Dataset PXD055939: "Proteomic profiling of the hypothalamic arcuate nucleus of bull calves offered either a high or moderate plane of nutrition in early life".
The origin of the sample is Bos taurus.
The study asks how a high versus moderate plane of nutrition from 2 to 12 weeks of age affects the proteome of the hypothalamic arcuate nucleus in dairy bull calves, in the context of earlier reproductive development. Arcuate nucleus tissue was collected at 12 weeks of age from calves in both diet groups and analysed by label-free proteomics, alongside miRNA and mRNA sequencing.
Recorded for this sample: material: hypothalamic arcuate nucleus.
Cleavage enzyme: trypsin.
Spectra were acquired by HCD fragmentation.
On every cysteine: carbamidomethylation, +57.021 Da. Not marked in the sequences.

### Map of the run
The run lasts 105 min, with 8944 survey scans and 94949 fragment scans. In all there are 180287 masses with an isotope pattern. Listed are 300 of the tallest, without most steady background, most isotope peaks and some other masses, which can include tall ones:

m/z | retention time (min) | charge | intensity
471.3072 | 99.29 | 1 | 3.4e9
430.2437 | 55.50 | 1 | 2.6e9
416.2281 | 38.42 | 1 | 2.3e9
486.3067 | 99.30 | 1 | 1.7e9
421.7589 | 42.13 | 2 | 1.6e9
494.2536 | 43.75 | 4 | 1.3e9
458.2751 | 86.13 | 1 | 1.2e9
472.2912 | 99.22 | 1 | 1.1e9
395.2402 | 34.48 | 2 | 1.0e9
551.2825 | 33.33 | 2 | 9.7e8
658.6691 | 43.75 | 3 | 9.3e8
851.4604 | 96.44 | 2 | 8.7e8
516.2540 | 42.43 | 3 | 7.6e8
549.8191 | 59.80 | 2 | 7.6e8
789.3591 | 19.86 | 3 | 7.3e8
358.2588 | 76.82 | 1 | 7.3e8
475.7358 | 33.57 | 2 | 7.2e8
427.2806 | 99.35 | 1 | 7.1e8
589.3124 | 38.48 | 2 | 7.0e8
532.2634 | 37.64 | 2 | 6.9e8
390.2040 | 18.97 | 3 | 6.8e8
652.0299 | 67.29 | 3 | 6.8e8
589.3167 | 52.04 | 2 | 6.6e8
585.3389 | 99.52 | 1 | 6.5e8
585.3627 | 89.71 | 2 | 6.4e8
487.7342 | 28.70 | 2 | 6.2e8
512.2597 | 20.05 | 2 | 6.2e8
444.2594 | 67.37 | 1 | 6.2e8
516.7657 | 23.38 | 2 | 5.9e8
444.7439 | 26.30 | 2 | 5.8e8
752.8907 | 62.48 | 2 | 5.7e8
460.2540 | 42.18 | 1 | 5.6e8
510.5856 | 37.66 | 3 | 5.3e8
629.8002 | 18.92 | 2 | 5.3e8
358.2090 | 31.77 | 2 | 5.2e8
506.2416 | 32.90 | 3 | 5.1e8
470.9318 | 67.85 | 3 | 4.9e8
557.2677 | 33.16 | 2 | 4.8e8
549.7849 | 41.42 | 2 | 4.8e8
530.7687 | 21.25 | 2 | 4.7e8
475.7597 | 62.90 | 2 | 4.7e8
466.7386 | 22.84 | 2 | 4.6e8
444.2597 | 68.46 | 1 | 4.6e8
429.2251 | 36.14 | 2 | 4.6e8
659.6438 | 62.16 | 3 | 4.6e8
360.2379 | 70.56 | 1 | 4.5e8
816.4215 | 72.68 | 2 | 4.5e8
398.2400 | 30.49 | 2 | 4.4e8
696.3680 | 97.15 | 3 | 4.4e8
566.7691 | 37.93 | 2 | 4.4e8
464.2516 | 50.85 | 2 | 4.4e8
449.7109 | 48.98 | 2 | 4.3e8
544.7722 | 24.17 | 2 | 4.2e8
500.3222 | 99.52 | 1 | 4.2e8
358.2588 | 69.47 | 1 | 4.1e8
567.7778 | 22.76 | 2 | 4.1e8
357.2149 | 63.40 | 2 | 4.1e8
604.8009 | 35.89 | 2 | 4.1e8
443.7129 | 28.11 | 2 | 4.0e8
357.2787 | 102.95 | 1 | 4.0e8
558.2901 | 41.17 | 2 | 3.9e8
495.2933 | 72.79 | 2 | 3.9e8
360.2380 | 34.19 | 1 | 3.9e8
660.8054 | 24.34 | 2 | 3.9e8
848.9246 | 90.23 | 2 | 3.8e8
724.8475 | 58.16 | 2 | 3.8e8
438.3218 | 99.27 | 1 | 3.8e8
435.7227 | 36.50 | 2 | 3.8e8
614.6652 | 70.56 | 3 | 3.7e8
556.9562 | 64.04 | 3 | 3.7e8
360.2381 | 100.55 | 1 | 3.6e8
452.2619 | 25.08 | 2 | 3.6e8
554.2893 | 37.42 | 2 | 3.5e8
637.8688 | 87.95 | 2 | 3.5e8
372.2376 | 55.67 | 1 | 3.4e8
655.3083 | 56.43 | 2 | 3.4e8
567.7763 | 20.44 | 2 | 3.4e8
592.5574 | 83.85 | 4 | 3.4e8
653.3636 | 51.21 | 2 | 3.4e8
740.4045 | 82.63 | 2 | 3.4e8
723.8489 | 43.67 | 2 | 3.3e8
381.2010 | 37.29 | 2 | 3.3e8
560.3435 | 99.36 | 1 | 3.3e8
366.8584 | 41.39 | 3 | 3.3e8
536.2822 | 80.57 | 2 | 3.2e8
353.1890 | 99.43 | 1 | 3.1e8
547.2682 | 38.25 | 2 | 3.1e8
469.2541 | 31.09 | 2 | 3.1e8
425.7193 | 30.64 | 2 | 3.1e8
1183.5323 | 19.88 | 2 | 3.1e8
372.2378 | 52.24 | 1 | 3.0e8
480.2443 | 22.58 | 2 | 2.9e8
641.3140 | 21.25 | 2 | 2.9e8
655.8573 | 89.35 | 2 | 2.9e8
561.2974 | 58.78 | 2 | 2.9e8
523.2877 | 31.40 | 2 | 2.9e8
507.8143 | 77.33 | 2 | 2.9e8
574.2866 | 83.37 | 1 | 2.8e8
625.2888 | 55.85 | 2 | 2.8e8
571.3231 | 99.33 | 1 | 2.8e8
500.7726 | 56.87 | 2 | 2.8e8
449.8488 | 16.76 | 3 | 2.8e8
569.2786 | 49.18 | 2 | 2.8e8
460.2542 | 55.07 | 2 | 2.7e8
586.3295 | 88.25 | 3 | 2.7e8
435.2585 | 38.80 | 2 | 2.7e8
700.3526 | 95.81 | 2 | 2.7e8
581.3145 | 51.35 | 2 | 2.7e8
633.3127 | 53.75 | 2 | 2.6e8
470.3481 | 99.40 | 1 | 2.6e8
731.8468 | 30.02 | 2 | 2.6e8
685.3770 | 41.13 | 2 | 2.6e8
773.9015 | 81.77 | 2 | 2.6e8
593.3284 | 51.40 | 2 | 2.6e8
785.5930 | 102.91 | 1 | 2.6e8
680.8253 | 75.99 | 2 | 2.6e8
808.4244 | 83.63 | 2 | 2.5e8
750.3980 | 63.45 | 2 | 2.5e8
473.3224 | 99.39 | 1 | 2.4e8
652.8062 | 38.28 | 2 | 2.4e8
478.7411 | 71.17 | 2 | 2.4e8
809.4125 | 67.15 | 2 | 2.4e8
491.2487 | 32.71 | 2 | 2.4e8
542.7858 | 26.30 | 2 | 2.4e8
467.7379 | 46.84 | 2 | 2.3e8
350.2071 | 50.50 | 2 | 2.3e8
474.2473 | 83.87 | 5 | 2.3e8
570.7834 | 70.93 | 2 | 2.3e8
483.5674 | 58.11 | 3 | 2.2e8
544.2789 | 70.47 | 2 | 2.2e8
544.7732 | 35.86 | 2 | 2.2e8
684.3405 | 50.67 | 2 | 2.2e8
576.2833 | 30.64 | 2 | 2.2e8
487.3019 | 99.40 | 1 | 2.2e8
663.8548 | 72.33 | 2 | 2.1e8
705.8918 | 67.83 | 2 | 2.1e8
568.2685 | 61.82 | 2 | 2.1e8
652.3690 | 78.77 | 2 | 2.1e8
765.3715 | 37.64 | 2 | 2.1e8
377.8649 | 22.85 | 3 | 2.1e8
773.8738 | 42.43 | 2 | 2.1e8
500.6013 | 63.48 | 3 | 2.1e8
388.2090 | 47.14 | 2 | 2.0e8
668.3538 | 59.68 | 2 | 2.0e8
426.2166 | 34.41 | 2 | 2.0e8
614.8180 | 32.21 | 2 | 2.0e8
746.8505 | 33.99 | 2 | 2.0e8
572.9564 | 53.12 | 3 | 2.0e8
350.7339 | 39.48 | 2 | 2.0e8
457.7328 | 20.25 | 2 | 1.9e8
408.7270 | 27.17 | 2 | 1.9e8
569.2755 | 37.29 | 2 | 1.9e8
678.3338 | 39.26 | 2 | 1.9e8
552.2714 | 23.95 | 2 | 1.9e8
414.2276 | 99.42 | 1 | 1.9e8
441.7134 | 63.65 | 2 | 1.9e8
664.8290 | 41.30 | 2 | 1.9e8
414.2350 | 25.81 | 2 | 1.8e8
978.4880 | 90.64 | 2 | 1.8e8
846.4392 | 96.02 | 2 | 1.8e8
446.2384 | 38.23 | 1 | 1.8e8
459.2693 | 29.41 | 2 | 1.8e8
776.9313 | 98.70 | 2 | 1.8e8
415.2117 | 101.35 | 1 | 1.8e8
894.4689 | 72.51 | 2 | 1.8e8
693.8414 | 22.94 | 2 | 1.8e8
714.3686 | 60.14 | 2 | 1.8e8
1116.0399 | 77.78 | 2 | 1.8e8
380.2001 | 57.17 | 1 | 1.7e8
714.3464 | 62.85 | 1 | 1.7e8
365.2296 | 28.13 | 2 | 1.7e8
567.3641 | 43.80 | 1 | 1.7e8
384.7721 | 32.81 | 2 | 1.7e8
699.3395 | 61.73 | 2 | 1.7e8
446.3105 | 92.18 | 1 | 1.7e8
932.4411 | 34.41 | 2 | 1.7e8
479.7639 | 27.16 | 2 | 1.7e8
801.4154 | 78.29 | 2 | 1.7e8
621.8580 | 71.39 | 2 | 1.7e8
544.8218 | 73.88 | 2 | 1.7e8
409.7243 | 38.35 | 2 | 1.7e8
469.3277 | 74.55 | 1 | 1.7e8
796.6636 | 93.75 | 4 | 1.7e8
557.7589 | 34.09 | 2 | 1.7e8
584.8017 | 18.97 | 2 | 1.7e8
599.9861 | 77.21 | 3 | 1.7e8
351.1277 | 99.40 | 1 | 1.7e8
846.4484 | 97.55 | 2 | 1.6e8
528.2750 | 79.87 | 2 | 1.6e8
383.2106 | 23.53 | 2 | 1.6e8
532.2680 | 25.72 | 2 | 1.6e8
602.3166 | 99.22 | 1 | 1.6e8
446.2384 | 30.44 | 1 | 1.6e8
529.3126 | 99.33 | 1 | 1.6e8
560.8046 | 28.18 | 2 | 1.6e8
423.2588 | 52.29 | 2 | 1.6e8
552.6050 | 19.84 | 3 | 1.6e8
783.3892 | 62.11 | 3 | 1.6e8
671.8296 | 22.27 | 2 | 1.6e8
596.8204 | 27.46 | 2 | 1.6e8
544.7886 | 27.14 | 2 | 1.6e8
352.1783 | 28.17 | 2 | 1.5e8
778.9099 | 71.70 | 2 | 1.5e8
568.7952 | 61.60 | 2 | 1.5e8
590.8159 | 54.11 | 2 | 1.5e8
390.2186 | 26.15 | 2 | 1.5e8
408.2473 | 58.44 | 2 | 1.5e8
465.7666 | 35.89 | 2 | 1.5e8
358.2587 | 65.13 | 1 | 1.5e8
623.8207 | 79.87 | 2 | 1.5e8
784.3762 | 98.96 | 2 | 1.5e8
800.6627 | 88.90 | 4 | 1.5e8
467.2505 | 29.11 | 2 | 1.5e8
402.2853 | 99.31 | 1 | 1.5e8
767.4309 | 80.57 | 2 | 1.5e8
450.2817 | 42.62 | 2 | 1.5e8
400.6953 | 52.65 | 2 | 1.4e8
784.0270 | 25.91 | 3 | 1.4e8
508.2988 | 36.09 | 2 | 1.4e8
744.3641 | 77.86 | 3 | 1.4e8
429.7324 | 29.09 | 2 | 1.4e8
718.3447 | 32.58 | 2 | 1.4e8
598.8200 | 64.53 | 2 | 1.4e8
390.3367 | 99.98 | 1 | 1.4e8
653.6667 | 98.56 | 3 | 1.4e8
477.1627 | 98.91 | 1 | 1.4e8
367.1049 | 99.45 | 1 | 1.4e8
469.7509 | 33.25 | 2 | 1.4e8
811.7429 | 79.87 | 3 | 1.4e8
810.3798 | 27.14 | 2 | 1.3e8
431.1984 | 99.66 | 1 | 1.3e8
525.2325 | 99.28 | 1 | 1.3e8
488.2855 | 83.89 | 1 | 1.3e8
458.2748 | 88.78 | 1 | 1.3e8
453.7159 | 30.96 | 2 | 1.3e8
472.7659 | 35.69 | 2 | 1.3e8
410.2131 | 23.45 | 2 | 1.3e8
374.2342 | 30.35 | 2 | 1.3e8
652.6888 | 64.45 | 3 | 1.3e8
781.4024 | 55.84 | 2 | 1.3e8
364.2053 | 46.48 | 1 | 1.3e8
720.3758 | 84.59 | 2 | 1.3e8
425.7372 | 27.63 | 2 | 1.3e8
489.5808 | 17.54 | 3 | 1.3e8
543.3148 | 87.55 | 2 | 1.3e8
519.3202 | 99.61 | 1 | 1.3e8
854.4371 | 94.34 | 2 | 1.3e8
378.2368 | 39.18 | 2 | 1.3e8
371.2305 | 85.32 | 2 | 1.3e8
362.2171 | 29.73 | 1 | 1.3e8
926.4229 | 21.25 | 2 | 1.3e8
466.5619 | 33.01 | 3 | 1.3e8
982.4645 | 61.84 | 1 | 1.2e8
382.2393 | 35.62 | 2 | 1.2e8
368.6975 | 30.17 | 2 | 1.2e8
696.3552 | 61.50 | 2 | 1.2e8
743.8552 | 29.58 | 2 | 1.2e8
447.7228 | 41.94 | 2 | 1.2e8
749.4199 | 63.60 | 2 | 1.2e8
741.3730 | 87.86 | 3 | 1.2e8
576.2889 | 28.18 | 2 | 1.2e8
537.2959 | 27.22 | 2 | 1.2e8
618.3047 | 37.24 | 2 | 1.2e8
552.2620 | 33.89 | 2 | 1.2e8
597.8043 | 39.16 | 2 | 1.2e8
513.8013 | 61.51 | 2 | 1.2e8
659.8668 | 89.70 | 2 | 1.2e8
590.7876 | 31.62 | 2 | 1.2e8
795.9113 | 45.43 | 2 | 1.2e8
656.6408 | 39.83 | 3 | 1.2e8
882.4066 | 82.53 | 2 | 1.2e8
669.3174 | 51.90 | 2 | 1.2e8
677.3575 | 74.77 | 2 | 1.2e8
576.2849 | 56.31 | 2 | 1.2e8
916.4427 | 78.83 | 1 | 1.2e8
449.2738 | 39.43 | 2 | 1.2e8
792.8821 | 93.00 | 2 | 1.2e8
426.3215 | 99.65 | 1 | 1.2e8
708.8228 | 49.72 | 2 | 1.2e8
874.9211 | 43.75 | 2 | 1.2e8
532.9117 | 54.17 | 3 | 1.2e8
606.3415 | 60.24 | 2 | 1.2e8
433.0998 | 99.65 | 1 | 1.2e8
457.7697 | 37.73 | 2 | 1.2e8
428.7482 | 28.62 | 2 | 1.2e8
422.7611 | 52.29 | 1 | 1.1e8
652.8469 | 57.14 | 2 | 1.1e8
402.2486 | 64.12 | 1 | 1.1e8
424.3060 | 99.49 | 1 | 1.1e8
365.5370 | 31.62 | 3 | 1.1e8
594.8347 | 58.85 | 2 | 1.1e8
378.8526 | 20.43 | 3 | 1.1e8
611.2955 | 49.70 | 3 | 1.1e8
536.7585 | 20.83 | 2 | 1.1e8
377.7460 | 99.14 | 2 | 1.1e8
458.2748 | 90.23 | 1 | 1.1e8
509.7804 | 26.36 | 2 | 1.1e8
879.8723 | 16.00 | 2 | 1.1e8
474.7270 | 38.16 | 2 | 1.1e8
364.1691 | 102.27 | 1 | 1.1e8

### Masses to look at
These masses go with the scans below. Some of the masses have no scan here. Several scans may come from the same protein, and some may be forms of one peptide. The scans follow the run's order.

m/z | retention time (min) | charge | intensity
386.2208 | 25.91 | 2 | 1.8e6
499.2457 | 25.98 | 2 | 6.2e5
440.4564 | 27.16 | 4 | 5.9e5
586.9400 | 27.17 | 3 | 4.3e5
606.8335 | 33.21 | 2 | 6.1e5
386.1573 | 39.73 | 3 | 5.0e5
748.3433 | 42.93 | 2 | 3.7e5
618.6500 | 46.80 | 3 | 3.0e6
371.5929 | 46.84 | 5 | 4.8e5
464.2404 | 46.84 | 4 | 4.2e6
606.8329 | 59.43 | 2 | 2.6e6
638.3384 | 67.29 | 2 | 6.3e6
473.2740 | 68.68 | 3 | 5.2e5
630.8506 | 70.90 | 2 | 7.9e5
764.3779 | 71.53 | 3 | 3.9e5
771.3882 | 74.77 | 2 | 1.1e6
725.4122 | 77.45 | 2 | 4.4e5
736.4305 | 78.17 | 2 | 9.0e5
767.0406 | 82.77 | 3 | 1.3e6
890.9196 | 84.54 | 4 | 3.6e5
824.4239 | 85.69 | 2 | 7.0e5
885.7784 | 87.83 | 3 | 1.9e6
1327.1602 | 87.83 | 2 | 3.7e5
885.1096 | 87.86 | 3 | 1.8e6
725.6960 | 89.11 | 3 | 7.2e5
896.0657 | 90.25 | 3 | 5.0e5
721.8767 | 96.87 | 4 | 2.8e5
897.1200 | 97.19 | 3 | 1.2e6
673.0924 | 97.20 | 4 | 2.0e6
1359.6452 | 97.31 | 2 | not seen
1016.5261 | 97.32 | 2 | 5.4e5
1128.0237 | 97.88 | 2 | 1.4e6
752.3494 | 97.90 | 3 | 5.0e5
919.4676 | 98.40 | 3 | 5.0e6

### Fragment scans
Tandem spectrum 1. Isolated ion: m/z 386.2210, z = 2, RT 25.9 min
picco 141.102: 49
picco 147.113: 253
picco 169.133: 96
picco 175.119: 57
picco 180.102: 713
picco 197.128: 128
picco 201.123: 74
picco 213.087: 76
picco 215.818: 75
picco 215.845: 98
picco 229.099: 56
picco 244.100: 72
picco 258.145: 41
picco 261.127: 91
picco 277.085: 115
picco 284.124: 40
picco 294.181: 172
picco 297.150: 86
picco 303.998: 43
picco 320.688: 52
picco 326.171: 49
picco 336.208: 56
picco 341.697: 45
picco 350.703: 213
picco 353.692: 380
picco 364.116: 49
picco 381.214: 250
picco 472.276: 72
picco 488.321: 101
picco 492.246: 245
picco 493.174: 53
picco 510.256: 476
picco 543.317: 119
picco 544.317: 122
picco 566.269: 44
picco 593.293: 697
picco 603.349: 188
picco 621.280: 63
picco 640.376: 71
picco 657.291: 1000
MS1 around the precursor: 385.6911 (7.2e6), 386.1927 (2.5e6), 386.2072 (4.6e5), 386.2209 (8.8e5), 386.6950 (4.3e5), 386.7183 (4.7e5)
Best hit: APDTVIR
Conf.: highly likely
Fragment ions: {"y1": 175.12, "y4": 488.32, "y5": 603.35, "y6^2": 350.70, "b3": 284.12, "y6-H2O^2": 341.70, "a2": 141.10}

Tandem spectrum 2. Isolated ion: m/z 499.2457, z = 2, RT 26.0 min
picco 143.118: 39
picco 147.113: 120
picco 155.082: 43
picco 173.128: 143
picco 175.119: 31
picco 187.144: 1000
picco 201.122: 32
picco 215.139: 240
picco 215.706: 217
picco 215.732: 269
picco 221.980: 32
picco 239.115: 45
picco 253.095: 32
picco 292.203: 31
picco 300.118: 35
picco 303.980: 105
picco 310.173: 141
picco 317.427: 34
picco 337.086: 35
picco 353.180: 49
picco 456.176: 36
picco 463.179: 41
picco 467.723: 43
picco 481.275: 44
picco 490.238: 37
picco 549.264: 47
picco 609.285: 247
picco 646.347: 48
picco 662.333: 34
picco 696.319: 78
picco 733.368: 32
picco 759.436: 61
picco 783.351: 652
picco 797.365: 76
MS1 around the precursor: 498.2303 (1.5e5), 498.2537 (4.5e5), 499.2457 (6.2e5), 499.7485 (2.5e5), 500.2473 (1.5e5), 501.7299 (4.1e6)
Best hit: TLSSPSDYK
Conf.: almost certain
Fragment ions: {"y1": 147.11, "y2": 310.17, "y5": 609.29, "y6": 696.32, "y7": 783.35, "b2": 215.14, "a2": 187.14, "precursor-H2O^2": 490.24, "LS-CO internal": 173.13, "LS internal": 201.12, "PSD internal": 300.12, "PSDY internal": 463.18}

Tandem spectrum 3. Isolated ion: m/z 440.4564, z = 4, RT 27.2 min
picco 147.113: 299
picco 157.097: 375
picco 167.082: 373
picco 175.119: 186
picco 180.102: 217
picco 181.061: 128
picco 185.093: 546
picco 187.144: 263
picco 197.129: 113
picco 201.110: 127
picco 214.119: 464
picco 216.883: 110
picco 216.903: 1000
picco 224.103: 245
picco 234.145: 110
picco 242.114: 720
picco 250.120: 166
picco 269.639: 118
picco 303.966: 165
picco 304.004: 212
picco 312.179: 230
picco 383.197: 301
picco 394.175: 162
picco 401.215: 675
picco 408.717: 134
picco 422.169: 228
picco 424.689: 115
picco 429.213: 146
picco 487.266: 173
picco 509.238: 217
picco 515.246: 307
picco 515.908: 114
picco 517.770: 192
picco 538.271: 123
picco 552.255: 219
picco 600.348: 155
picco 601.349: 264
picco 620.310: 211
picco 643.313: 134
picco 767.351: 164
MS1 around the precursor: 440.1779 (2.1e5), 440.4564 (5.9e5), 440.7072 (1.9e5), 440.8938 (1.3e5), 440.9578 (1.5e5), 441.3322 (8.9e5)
Best hit: SQEELREDAYHPER
Conf.: highly likely
Fragment ions: {"y1": 175.12, "y3": 401.22, "y3^2": 201.11, "y4": 538.27, "y4^2": 269.64, "y10^2": 643.31, "y10^3": 429.21, "y12^3": 515.25, "y3-H2O": 383.20}

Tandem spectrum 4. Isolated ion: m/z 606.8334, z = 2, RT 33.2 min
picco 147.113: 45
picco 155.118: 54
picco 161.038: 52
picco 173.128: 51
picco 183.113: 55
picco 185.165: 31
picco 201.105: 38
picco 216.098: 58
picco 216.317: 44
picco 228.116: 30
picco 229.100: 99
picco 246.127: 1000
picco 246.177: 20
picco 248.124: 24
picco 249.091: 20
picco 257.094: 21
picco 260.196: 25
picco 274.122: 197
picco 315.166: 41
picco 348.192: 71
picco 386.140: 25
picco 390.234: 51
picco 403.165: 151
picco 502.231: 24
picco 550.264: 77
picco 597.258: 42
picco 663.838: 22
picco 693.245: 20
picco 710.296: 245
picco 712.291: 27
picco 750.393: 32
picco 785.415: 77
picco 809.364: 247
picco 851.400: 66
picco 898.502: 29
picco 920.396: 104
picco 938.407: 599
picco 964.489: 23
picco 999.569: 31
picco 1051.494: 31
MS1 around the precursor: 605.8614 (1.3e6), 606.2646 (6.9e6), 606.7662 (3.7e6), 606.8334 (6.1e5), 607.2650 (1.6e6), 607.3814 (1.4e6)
Best hit: SQVLPQEGQVK
Conf.: highly likely
Fragment ions: {"y1": 147.11, "y7": 785.42, "y8": 898.50, "b2": 216.10, "b3": 315.17}
Another precursor seems to contribute: CIEVCCGSVK/2 at m/z 606.26, with b2 274.12, y4 390.23, b3 403.17, b4 502.23, y5 550.26, y6 710.30, y7 809.36, y8 938.41, y9 1051.49

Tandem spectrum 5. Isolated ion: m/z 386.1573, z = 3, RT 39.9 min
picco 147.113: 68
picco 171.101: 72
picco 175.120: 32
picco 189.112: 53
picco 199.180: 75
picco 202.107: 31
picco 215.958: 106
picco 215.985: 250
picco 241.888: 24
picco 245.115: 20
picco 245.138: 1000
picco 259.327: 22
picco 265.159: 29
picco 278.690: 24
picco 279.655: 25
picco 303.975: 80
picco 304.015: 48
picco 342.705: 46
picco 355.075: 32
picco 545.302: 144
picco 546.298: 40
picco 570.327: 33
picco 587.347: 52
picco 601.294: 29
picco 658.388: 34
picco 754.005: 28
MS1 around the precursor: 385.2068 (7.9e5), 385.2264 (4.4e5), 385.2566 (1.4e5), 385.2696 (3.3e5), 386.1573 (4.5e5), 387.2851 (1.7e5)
Best hit: not identified

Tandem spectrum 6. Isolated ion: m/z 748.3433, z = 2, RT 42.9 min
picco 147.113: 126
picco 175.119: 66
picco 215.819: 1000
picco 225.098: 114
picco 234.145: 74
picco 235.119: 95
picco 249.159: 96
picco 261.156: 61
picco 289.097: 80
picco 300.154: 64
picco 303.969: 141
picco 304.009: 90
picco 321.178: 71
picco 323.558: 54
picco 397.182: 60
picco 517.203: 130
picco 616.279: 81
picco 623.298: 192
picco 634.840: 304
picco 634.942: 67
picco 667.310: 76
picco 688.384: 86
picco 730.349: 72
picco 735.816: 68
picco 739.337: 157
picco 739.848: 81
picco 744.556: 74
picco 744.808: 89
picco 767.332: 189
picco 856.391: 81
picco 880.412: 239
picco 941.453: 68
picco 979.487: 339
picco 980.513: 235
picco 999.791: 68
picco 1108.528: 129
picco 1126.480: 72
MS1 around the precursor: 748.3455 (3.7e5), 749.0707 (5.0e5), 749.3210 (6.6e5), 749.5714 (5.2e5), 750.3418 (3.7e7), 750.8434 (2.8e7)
Best hit: YSHEVLSEDNFR
Conf.: almost certain
Fragment ions: {"y1": 175.12, "y6": 767.33, "y7": 880.41, "y8": 979.49, "y9": 1108.53, "y10^2": 623.30, "b4": 517.20, "b5": 616.28, "precursor-H2O^2": 739.34}

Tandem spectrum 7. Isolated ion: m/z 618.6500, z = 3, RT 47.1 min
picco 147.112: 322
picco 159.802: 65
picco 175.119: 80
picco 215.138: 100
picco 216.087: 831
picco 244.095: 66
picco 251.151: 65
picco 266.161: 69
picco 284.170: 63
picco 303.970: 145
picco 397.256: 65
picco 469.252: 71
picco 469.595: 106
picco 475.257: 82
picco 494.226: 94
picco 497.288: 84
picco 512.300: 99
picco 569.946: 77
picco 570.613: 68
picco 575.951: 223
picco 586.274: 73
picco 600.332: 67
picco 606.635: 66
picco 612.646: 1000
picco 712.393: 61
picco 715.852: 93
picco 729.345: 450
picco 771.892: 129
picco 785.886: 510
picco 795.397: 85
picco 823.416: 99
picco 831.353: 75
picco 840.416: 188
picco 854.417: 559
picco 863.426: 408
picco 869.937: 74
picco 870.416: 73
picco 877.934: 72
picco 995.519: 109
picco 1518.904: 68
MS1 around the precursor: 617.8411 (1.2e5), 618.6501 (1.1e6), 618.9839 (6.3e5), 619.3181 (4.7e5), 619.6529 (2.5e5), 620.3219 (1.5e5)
Best hit: VSEDERDRVLEELHK
Conf.: almost certain
Fragment ions: {"y1": 147.11, "y2": 284.17, "y3": 397.26, "y8^2": 512.30, "y14^2": 877.93, "b7": 831.35, "b8^2": 494.23, "b12^2": 729.35, "b13^2": 785.89, "b14^2": 854.42, "y2-H2O": 266.16, "precursor-H2O^3": 612.65, "LH internal": 251.15}

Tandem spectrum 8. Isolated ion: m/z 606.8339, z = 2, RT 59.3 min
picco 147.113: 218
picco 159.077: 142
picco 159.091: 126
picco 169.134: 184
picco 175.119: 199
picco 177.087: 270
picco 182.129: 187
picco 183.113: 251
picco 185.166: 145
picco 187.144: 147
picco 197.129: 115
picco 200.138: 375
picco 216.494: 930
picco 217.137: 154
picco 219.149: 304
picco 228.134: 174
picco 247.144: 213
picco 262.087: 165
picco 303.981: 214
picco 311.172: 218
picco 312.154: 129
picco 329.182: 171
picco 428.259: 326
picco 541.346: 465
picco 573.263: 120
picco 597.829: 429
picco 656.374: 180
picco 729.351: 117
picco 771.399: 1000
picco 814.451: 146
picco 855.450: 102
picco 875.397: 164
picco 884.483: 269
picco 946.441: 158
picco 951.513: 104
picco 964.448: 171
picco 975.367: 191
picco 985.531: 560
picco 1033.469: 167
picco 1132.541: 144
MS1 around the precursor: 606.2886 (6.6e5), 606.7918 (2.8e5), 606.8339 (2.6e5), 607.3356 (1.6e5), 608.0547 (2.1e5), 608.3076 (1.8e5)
Best hit: QVTIN[Deamidated]DLPVGR
Conf.: almost certain
Fragment ions: {"y1": 175.12, "y4": 428.26, "y5": 541.35, "y6": 656.37, "y7": 771.40, "y8": 884.48, "y9": 985.53, "b2": 228.13, "b3": 329.18, "b3-H2O": 311.17, "b3-NH3": 312.15, "a2": 200.14, "precursor-H2O^2": 597.83, "PV-CO internal": 169.13, "PV internal": 197.13}

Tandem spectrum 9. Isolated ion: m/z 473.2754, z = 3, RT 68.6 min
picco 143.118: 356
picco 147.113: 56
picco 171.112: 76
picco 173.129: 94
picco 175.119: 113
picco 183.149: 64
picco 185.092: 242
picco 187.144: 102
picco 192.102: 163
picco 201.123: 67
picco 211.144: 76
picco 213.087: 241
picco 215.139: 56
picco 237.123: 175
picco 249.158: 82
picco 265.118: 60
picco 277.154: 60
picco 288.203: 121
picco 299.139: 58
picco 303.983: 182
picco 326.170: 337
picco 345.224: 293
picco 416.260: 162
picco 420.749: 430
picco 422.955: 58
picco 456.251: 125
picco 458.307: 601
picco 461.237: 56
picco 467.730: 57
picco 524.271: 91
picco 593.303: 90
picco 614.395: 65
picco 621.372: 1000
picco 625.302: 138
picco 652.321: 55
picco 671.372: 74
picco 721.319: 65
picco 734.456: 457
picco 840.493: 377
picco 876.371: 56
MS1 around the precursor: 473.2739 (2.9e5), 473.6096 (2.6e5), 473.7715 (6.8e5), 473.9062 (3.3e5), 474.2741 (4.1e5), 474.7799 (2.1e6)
Best hit: YTISIPETLKPR
Conf.: less likely
Fragment ions: {"y1": 175.12, "y5": 614.40, "y7": 840.49, "y7^2": 420.75, "b2": 265.12, "a2": 237.12}
Another precursor seems to contribute: DPLYIGLR/2 at m/z 473.77, with b2 213.09, y2 288.20, b3 326.17, y3 345.22, y4 458.31, y5 621.37, y6 734.46

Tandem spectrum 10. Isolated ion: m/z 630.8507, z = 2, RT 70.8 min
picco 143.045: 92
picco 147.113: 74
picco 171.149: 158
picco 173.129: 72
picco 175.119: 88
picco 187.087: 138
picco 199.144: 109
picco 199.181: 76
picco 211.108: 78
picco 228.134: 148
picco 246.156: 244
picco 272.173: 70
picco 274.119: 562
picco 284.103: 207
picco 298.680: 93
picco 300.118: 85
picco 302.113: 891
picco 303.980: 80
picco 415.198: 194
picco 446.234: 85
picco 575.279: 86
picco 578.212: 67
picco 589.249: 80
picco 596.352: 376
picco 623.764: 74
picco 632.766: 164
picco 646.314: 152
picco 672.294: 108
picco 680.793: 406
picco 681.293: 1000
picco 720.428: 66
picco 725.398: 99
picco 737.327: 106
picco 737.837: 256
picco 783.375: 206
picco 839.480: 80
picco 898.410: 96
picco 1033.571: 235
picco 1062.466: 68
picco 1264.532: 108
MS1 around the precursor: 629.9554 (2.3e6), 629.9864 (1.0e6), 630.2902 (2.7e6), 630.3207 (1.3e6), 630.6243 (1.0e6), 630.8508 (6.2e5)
Best hit: VQNAQLLEAFK
Conf.: highly likely
Fragment ions: {"y1": 147.11, "y6": 720.43, "y9": 1033.57, "b2": 228.13, "b2-NH3": 211.11}
Another precursor seems to contribute: DWILPSDYDHAEAEAR/3 at m/z 629.95, with y1 175.12, y2 246.16, b2 302.11, b3 415.20, y4 446.23, y5 575.28, y6 646.31, y7 783.38

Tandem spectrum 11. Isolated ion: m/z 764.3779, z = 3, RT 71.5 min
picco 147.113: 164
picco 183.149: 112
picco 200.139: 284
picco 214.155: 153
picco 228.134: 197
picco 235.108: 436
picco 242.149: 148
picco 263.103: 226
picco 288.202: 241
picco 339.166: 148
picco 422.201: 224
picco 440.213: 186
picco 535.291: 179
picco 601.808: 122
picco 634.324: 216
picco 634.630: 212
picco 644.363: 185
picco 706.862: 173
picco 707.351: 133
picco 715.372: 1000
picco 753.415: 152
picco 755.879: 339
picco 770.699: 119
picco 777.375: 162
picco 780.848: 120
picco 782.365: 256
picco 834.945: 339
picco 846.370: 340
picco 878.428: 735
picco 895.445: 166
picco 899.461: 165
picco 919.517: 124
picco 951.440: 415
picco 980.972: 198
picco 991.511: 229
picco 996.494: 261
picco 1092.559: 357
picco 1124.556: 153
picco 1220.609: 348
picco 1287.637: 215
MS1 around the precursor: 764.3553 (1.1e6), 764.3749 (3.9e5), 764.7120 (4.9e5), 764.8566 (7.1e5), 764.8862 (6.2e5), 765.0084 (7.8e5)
Best hit: AGSDYEYSEGTLVFKPGETLK
Conf.: highly likely
Fragment ions: {"y1": 147.11, "y6": 644.36, "y8": 919.52, "y14^2": 753.42, "y15^2": 834.95, "y16^2": 899.46}
Another precursor seems to contribute: QLYQTLTDYDIR/2 at m/z 764.89, with b2 242.15, y2 288.20, b5 634.32, y6 782.37, y8 996.49, y9 1124.56

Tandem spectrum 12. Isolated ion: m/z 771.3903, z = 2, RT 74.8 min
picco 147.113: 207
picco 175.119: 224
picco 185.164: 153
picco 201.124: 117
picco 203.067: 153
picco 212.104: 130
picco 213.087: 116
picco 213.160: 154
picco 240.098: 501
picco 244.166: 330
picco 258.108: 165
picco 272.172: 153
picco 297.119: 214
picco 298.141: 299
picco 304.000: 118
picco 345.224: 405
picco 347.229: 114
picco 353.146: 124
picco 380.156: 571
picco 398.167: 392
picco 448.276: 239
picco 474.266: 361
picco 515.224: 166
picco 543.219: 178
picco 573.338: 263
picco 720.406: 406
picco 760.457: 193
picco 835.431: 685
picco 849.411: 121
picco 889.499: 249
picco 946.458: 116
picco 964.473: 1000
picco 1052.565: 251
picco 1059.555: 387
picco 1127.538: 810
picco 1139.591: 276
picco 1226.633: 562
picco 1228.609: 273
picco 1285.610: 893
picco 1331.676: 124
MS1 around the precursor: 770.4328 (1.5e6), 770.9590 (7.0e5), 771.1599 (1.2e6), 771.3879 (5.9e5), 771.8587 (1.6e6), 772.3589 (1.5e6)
Best hit: DSISSYEAQITSLK
Conf.: almost certain
Fragment ions: {"y1": 147.11, "y3": 347.23, "y4": 448.28, "y7": 760.46, "y8": 889.50, "y9": 1052.57, "y10": 1139.59, "y11": 1226.63, "b2": 203.07, "b3-H2O": 298.14}
Another precursor seems to contribute: EQGTYEDFVEGLR/2 at m/z 771.86, with y1 175.12, b2 258.11, y3 345.22, y4 474.27, y5 573.34, y6 720.41, y7 835.43, y8 964.47, y9 1127.54, y11 1285.61

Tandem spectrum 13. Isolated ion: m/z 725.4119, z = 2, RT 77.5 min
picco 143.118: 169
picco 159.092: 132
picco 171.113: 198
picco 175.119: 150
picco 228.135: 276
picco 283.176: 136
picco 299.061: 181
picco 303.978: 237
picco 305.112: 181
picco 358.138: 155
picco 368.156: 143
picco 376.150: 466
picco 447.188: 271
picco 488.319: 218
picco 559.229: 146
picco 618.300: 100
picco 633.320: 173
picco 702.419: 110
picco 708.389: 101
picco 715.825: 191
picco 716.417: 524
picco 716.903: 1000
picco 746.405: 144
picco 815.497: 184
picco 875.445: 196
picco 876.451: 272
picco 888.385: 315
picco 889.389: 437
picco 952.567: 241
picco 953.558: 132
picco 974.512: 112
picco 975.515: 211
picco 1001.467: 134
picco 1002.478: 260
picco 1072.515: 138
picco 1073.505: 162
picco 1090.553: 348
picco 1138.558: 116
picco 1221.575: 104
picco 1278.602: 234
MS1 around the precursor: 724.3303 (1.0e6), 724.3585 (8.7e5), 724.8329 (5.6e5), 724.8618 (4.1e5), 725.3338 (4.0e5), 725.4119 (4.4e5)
Best hit: QQQLHIVDLLSR
Conf.: highly likely
Fragment ions: {"y1": 175.12, "y4": 488.32, "y6": 702.42, "y7": 815.50, "y8": 952.57, "b3-NH3": 368.16, "b5-NH3": 618.30, "precursor-H2O^2": 716.42, "precursor-NH3^2": 716.90}
Another precursor seems to contribute: VAGMDVELTVEER/2 at m/z 724.36, with b2 171.11, b3 228.14, y5 633.32, y6 746.41, y7 875.45, y8 974.51

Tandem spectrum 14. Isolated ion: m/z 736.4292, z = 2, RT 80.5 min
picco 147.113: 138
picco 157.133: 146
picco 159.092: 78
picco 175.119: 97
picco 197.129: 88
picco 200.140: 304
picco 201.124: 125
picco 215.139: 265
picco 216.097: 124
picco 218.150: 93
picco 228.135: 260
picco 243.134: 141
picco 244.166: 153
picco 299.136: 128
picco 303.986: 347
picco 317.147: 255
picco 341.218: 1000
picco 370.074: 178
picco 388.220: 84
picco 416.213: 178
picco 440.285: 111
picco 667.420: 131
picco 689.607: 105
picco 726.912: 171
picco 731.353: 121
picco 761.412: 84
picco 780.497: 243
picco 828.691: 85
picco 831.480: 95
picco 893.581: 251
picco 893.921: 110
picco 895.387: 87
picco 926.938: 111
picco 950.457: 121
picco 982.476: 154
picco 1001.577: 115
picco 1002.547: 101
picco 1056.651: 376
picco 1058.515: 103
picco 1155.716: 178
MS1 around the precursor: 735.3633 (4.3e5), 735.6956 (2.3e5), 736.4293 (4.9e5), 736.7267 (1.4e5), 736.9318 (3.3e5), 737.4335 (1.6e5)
Best hit: TSQVYLIVQVPPK
Conf.: almost certain
Fragment ions: {"y1": 147.11, "y2": 244.17, "y3": 341.22, "y4": 440.29, "y6": 667.42, "y7": 780.50, "y8": 893.58, "y9": 1056.65, "y10": 1155.72, "b3": 317.15, "b4": 416.21, "b3-H2O": 299.14, "a4": 388.22, "VP internal": 197.13, "QV-CO internal": 200.14, "SQ internal": 216.10, "QV internal": 228.14}

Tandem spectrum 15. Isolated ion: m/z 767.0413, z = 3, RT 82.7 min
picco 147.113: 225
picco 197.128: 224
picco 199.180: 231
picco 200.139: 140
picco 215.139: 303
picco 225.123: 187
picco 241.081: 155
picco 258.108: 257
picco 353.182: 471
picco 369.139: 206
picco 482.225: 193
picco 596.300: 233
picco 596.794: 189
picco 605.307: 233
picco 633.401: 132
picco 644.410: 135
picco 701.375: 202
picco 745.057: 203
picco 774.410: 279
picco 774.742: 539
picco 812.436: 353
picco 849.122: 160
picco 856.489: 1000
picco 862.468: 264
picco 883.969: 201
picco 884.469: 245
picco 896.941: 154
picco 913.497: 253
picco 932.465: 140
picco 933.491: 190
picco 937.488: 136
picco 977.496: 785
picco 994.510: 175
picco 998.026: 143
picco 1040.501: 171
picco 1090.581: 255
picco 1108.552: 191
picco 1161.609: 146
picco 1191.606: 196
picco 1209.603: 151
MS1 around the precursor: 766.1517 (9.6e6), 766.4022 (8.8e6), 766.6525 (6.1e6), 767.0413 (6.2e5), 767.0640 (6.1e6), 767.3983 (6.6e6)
Best hit: none found
Seems to contain ions of: IITHPNFNGNTLDNDIM[Oxidation]LIK/3 at m/z 767.06, with y1 147.11, y5 633.40, y7 862.47, b8 937.49, y8 977.50, b9 994.51, y9 1090.58, b10 1108.55, b11 1209.60

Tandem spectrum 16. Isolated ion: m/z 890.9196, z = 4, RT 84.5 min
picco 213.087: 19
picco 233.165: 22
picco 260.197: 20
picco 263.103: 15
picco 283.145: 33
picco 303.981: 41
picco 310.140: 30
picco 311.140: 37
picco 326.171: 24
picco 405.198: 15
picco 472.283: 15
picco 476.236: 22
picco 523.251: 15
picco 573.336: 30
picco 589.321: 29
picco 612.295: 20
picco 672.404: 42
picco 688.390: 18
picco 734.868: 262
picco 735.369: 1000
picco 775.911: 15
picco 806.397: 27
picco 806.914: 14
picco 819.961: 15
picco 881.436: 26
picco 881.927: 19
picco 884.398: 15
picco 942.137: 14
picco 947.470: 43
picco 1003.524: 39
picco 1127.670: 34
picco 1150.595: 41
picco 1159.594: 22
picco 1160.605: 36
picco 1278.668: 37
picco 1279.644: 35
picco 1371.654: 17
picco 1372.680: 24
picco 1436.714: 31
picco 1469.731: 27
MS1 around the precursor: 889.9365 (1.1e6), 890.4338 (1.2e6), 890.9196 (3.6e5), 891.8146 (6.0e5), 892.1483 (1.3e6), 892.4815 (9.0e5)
Best hit: FDDSSIQLFGSGIQPHHCDLTNM[Oxidation]DGVVTVTPR at M+1
Conf.: about even
Could also be: FDDSSIQLFGSGIQP[Oxidation]HHCDLTNMDGVVTVTPR at M+1 - less likely; FDDSSIQLFGSGIQPHHCDLTN[Deamidated]M[Oxidation]DGVVTVTPR - less likely
Fragment ions under the best match: {"y4": 472.28, "y5": 573.34, "y6": 672.40, "b2": 263.10}

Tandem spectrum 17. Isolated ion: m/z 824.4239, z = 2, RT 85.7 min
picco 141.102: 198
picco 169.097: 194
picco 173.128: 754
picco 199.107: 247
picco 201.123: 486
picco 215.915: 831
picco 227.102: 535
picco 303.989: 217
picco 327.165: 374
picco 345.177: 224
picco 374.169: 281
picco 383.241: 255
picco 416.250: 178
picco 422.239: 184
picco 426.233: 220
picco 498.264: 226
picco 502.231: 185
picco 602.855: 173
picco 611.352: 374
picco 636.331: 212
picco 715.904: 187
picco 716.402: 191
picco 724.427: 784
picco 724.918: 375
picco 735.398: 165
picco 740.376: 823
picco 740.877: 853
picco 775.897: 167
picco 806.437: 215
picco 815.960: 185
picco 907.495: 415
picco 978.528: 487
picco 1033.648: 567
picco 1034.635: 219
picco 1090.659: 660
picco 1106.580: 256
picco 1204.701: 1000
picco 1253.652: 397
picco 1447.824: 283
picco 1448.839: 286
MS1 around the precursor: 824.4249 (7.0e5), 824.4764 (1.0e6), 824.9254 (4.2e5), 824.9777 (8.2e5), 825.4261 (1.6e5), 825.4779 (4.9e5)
Best hit: PAPEFQATAVVDGAFK
Conf.: almost certain
Fragment ions: {"y4": 422.24, "y6": 636.33, "y7": 735.40, "y8": 806.44, "y9": 907.50, "y10": 978.53, "y11": 1106.58, "y12": 1253.65, "y14^2": 740.38, "y15^2": 775.90, "b2": 169.10, "a2": 141.10, "PEF internal": 374.17, "PEFQ internal": 502.23, "y14^2 13C": 740.88}

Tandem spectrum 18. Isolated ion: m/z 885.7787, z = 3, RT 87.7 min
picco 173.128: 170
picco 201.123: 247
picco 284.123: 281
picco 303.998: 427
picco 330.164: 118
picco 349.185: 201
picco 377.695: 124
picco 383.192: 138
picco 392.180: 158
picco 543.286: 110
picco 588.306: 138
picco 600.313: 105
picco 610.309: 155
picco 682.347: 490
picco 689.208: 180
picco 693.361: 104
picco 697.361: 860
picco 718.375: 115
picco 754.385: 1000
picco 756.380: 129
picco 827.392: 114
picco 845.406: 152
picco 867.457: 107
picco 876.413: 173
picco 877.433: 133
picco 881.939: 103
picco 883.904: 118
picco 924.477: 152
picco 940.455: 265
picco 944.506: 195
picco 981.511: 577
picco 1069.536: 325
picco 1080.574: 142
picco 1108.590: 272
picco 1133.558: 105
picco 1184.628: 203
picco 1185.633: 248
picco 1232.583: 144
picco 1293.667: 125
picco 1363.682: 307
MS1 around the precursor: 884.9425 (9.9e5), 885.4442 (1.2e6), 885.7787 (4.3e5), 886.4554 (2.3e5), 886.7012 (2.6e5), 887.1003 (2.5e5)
Best hit: SIELDGTFVGAEAPGEVGGLGPGPAEAR at M+2
Conf.: highly likely
Fragment ions: {"y5": 543.29, "y6": 600.31, "y7": 697.36, "y7^2": 349.19, "y8": 754.39, "y8^2": 377.70, "y9": 867.46, "y10": 924.48, "y11": 981.51, "y12": 1080.57, "y15": 1363.68, "y15^2": 682.35, "b2": 201.12, "b3": 330.16, "b8-H2O": 845.41, "a2": 173.13, "PGE internal": 284.12, "PGEV internal": 383.19}

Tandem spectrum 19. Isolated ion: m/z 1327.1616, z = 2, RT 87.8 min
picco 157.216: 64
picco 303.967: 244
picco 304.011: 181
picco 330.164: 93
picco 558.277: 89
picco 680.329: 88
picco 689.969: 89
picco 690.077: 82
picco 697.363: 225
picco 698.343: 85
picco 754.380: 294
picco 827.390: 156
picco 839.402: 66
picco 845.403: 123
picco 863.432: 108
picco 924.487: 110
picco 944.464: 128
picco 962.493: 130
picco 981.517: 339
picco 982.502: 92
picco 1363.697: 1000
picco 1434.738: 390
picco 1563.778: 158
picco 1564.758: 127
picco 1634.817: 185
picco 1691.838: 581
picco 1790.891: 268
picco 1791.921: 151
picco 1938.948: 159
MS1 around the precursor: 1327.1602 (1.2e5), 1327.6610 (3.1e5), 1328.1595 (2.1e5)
Best hit: SIELDGTFVGAEAPGEVGGLGPGPAEAR
Conf.: highly likely
Fragment ions: {"y7": 697.36, "y8": 754.38, "y10": 924.49, "y11": 981.52, "y15": 1363.70, "y16": 1434.74, "y17": 1563.78, "y18": 1634.82, "y19": 1691.84, "y20": 1790.89, "b3": 330.16, "b5": 558.28, "b9": 962.49, "y7-NH3": 680.33, "b7-H2O": 698.34, "b8-H2O": 845.40, "b9-H2O": 944.46, "b21-H2O": 1938.95}

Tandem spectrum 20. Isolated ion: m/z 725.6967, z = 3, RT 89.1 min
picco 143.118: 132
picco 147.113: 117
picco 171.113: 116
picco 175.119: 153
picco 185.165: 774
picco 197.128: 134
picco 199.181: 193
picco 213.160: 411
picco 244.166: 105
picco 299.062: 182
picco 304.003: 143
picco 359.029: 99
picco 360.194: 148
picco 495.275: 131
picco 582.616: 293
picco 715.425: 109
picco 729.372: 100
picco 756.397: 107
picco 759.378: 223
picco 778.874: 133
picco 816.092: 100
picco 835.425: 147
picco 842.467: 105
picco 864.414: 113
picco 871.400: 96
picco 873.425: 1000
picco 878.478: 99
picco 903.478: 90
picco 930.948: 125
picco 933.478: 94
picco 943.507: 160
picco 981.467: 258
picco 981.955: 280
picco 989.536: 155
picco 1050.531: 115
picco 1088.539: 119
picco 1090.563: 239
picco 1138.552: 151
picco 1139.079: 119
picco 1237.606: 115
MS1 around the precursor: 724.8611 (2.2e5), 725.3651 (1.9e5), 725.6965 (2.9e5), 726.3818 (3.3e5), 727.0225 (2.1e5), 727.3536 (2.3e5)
Best hit: LVTDPESGLCSHYWGAILR at M+1
Conf.: highly likely
Fragment ions: {"y1": 175.12, "y6": 715.43, "y15^2": 873.43, "y16^2": 930.95, "y17^2": 981.47, "b2": 213.16, "y15-H2O^2": 864.41, "a2": 185.17, "GL-CO internal": 143.12, "GL internal": 171.11}

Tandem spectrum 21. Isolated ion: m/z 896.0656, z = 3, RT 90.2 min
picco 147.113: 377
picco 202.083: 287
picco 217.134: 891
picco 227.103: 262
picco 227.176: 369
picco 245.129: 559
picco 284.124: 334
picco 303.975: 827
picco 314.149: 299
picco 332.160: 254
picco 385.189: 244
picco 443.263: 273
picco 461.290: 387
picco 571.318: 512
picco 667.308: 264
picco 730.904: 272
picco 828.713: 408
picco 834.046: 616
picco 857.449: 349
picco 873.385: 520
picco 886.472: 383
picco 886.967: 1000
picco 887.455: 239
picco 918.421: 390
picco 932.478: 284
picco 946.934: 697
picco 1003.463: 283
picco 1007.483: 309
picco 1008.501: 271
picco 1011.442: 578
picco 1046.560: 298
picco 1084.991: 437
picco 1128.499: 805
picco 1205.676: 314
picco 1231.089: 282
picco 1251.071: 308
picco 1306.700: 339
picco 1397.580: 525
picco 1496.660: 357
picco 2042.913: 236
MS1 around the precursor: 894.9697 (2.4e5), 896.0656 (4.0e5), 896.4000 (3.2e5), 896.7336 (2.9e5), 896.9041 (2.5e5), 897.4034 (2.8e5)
Best hit: ADPFSFEGPEIVDCDGCTIDWKK
Conf.: almost certain
Fragment ions: {"y1": 147.11, "y3": 461.29, "y8": 1007.48, "y11": 1397.58, "y12": 1496.66, "y15^2": 918.42, "y16^2": 946.93, "y17^2": 1011.44, "y18^2": 1084.99, "y19^2": 1128.50, "y21^3": 834.05, "b3": 284.12, "y7-H2O": 932.48, "PFS-H2O internal": 314.15, "PFS internal": 332.16}

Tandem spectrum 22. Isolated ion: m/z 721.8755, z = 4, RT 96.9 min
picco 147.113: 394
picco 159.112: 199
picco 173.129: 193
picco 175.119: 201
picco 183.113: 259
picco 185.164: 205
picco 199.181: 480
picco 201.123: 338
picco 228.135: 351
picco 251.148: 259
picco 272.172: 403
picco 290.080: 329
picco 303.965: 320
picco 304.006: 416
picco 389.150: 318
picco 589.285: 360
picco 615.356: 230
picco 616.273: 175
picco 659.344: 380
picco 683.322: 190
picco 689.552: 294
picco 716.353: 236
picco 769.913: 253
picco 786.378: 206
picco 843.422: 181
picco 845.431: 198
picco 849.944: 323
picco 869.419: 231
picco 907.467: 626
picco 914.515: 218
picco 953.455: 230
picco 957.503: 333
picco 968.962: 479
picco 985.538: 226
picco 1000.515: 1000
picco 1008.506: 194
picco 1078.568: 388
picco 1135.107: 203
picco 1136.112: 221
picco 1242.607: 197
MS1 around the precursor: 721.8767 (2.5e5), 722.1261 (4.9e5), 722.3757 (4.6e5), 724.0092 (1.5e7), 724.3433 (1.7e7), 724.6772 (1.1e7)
Best hit: LNCEVLGVSVDSQFTHLAWINTPRK
Conf.: highly likely
Fragment ions: {"y1": 147.11, "y5": 615.36, "y7": 914.52, "y14^2": 849.94, "y15^2": 907.47, "y17^2": 1000.52, "y19^2": 1078.57, "y20^2": 1135.11, "b2": 228.14, "b5": 616.27, "b7": 786.38, "CEV internal": 389.15}

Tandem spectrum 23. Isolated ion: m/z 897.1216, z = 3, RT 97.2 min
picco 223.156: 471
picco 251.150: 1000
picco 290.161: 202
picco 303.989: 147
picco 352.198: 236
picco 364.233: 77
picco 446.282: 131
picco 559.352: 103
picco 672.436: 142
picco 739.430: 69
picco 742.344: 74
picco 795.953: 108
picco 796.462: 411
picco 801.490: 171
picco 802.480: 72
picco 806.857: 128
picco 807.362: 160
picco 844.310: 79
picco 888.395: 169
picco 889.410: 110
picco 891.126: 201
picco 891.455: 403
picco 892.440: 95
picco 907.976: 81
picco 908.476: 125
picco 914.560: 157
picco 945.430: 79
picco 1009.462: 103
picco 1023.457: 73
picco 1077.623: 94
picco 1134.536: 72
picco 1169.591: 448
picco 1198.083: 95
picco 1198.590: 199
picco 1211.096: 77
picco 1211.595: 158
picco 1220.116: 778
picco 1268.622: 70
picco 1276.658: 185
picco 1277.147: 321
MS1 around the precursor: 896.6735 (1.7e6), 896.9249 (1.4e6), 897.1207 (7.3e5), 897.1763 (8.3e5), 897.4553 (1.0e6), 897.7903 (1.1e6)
Best hit: HLTPTGREFEGEEEYLEILGITR
Conf.: highly likely
Fragment ions: {"y5": 559.35, "y6": 672.44, "y7": 801.49, "y8": 914.56, "y9": 1077.62, "y20^2": 1169.59, "y21^2": 1220.12, "y22^2": 1276.66, "b2": 251.15, "b3": 352.20, "b13^2": 742.34, "b14^2": 806.86, "b15^2": 888.40, "b17^2": 1009.46, "y21-H2O^2": 1211.10, "y21-NH3^2": 1211.60, "b21-H2O^2": 1198.59, "a2": 223.16, "precursor-H2O^3": 891.13, "precursor-NH3^3": 891.46, "b14^2 13C": 807.36}

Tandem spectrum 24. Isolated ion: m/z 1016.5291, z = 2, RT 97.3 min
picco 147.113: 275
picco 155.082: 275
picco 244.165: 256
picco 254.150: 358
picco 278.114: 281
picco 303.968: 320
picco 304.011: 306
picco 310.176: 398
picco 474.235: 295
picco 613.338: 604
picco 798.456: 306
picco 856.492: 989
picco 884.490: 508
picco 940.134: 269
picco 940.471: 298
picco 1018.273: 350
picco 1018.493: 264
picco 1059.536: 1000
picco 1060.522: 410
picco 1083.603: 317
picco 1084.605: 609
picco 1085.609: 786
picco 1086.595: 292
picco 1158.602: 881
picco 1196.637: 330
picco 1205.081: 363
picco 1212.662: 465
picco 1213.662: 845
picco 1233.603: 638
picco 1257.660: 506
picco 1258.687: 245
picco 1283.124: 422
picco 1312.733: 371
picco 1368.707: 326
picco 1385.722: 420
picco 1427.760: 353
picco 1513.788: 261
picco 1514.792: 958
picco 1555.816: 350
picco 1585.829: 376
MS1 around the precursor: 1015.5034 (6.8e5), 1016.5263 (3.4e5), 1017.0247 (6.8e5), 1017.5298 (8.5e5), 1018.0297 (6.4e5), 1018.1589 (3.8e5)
Best hit: LGYNASDVQSLSALGFVYK
Conf.: highly likely
Fragment ions: {"y1": 147.11, "y2": 310.18, "y5": 613.34, "y8": 884.49, "y10": 1084.61, "y11": 1212.66, "y14": 1513.79, "y10 13C": 1085.61}

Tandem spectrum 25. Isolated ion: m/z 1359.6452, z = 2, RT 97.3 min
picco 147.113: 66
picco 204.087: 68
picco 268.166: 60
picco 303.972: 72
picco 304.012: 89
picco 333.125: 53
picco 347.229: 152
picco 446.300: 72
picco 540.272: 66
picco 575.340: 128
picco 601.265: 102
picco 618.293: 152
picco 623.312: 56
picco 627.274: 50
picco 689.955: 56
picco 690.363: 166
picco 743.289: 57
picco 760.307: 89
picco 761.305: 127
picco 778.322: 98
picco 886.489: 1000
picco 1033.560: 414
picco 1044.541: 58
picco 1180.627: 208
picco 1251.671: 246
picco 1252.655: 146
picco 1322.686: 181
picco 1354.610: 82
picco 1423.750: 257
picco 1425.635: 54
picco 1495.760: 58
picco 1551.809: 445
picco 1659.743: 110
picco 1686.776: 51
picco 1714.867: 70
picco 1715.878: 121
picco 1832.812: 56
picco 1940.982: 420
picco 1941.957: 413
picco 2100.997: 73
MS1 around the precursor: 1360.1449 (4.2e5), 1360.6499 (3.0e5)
Best hit: ATIANM[Oxidation]CPEYGATAAFFPVDEVSIK
Conf.: almost certain
Fragment ions: {"y1": 147.11, "y3": 347.23, "y4": 446.30, "y5": 575.34, "y6": 690.36, "y8": 886.49, "y9": 1033.56, "y10": 1180.63, "y11": 1251.67, "y12": 1322.69, "y13": 1423.75, "y15": 1551.81, "y16": 1714.87, "y18": 1940.98, "y19": 2101.00, "b6": 618.29, "b7": 778.32, "b17": 1832.81, "b3-H2O": 268.17, "b6-NH3": 601.27, "b7-H2O": 760.31, "b7-NH3": 761.31, "ANM[Oxidation] internal": 333.13, "y16 13C": 1715.88}

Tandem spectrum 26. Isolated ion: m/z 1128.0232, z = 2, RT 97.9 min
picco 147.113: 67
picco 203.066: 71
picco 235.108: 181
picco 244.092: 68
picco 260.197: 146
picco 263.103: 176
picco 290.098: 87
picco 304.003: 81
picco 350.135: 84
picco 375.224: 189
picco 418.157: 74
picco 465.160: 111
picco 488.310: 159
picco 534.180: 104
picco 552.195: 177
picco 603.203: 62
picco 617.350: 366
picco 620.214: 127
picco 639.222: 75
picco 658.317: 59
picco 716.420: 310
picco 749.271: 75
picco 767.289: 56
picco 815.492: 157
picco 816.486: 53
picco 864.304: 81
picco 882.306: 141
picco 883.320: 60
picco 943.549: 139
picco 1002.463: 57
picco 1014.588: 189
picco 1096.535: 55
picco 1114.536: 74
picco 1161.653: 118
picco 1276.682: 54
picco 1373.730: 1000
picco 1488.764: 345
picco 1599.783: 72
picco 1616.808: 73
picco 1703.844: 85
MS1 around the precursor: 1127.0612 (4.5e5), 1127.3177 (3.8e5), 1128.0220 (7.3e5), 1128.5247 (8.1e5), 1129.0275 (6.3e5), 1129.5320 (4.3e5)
Best hit: DFSDSSQDPDFAQVVELDLK
Conf.: almost certain
Fragment ions: {"y1": 147.11, "y2": 260.20, "y3": 375.22, "y4": 488.31, "y5": 617.35, "y6": 716.42, "y7": 815.49, "y8": 943.55, "y9": 1014.59, "y10": 1161.65, "y11": 1276.68, "y12": 1373.73, "y13": 1488.76, "y14": 1616.81, "y15": 1703.84, "b2": 263.10, "b3": 350.14, "b4": 465.16, "b5": 552.20, "b6": 639.22, "b7": 767.29, "b8": 882.31, "y14-NH3": 1599.78, "b5-H2O": 534.18, "b7-H2O": 749.27, "b8-H2O": 864.30, "a2": 235.11, "SD internal": 203.07, "QD internal": 244.09, "SDS internal": 290.10, "DSSQ internal": 418.16, "PDFAQV internal": 658.32}

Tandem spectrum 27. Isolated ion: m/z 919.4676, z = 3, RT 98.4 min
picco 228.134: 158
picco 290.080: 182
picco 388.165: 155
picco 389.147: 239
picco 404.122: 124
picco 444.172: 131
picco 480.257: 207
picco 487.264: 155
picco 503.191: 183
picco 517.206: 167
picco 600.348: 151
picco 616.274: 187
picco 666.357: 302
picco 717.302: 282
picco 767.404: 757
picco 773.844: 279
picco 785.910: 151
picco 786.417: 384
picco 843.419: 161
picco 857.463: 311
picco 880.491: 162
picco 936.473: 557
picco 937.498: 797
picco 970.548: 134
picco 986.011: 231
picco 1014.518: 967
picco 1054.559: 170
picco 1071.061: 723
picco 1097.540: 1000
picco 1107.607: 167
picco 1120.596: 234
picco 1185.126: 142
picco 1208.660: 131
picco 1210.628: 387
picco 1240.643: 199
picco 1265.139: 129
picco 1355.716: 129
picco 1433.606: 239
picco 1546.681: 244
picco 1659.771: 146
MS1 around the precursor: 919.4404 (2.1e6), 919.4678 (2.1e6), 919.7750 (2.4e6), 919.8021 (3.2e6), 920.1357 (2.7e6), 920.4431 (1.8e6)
Relative to scan 22, the neutral mass is about 128.09 Da lighter. The peaks in common include that scan's b2 and b5. Moved by the same mass, divided by the ion's charge: that scan's y5 to 487.26 (y4 here), y7 to 786.42 (y6 here), y14^2 to 785.91 (y13^2 here), y15^2 to 843.42 (y14^2 here), y17^2 to 936.47 (y16^2 here).
Best hit: LNCEVLGVSVDSQFTHLAWINTPR
Conf.: almost certain
Fragment ions: {"y4": 487.26, "y5": 600.35, "y6": 786.42, "y7": 857.46, "y8": 970.55, "y9": 1107.61, "y10": 1208.66, "y11": 1355.72, "y13^2": 785.91, "y14^2": 843.42, "y16^2": 936.47, "y17^2": 986.01, "y18^2": 1014.52, "y19^2": 1071.06, "y20^2": 1120.60, "y21^2": 1185.13, "y22^2": 1265.14, "b2": 228.13, "b3": 388.17, "b4": 517.21, "b5": 616.27, "CE internal": 290.08, "CEV internal": 389.15, "NCE internal": 404.12, "NCEV internal": 503.19}

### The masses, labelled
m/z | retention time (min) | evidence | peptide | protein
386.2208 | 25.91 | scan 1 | APDTVIR | AFDN
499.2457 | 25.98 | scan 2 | TLSSPSDYK | IFIT5
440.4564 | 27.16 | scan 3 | SQEELREDAYHPER | AFDN
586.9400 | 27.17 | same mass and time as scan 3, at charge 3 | SQEELREDAYHPER | AFDN
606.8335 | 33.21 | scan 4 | SQVLPQEGQVK | BTBD8
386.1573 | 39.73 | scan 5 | unknown | -
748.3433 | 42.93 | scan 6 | YSHEVLSEDNFR | ZC3HAV1
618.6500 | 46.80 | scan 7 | VSEDERDRVLEELHK | TPM1
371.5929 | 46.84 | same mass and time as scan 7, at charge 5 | VSEDERDRVLEELHK | TPM1
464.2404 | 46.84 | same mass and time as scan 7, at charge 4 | VSEDERDRVLEELHK | TPM1
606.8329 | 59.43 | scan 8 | QVTIN[Deamidated]DLPVGR | PRDX2
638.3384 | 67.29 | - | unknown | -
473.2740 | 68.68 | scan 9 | YTISIPETLKPR (only a guess) | ACO1, if the peptide is right
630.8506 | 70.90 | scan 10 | VQNAQLLEAFK | ZC3HAV1
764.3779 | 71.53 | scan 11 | AGSDYEYSEGTLVFKPGETLK | SLC8A2
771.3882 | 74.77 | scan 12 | DSISSYEAQITSLK | RABEP2
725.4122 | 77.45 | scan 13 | QQQLHIVDLLSR | AFDN
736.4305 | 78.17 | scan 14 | TSQVYLIVQVPPK | LSAMP
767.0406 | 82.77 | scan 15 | unknown | -
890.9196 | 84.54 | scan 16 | FDDSSIQLFGSGIQPHHCDLTNM[Oxidation]DGVVTVTPR at M+1 (only a guess) | AFDN, if the peptide is right
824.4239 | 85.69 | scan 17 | PAPEFQATAVVDGAFK | PRDX2
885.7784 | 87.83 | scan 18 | SIELDGTFVGAEAPGEVGGLGPGPAEAR at M+2 | SLC8A2
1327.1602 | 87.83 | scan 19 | SIELDGTFVGAEAPGEVGGLGPGPAEAR | SLC8A2
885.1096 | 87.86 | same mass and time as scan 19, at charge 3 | SIELDGTFVGAEAPGEVGGLGPGPAEAR | SLC8A2
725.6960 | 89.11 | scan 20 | LVTDPESGLCSHYWGAILR at M+1 | AFDN
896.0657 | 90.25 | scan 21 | ADPFSFEGPEIVDCDGCTIDWKK | NAP1L4
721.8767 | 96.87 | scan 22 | LNCEVLGVSVDSQFTHLAWINTPRK | PRDX2
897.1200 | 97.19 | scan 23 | HLTPTGREFEGEEEYLEILGITR | LSAMP
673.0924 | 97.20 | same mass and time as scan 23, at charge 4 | HLTPTGREFEGEEEYLEILGITR | LSAMP
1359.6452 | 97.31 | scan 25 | ATIANM[Oxidation]CPEYGATAAFFPVDEVSIK | ACO1
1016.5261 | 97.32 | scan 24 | LGYNASDVQSLSALGFVYK | IFIT5
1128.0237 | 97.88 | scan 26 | DFSDSSQDPDFAQVVELDLK | ACO1
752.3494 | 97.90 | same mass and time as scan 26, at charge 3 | DFSDSSQDPDFAQVVELDLK | ACO1
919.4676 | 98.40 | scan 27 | LNCEVLGVSVDSQFTHLAWINTPR | PRDX2

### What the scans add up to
- Scans 1, 3, 13 and 20: 4 peptides of Afadin (AFDN, A0A3Q1M9W3). These scans cover residues 795-813, 1268-1281, 1435-1441 and 1489-1500 of its 1836 residues. Scan 16 may belong here too.
- Scans 2 and 24: 2 peptides of Interferon-induced protein with tetratricopeptide repeats 5 (IFIT5, Q17QZ9). These scans cover residues 126-134 and 428-446 of its 482 residues.
- Scans 6 and 10: 2 peptides of Zinc finger CCCH-type containing, antiviral 1 (ZC3HAV1, E1BCF8). These scans cover residues 108-119 and 752-762 of its 896 residues.
- Scans 8, 17, 22 and 27: 4 peptides of Peroxiredoxin-2 (PRDX2, Q9BGI3). These scans cover residues 12-27, 69-93 and 141-151 of its 199 residues.
- Scans 11, 18 and 19: 2 peptides of Sodium/calcium exchanger 1 (SLC8A2, E1B7D0). These scans cover residues 280-307 and 441-461 of its 922 residues.
- Scans 14 and 23: 2 peptides of Limbic system associated membrane protein (LSAMP, A0A3Q1MYV4). These scans cover residues 121-133 and 167-189 of its 361 residues.
- Scans 25 and 26: 2 peptides of Cytoplasmic aconitate hydratase (ACO1, Q0VCU1). These scans cover residues 294-318 and 345-364 of its 889 residues. Scan 9 may belong here too.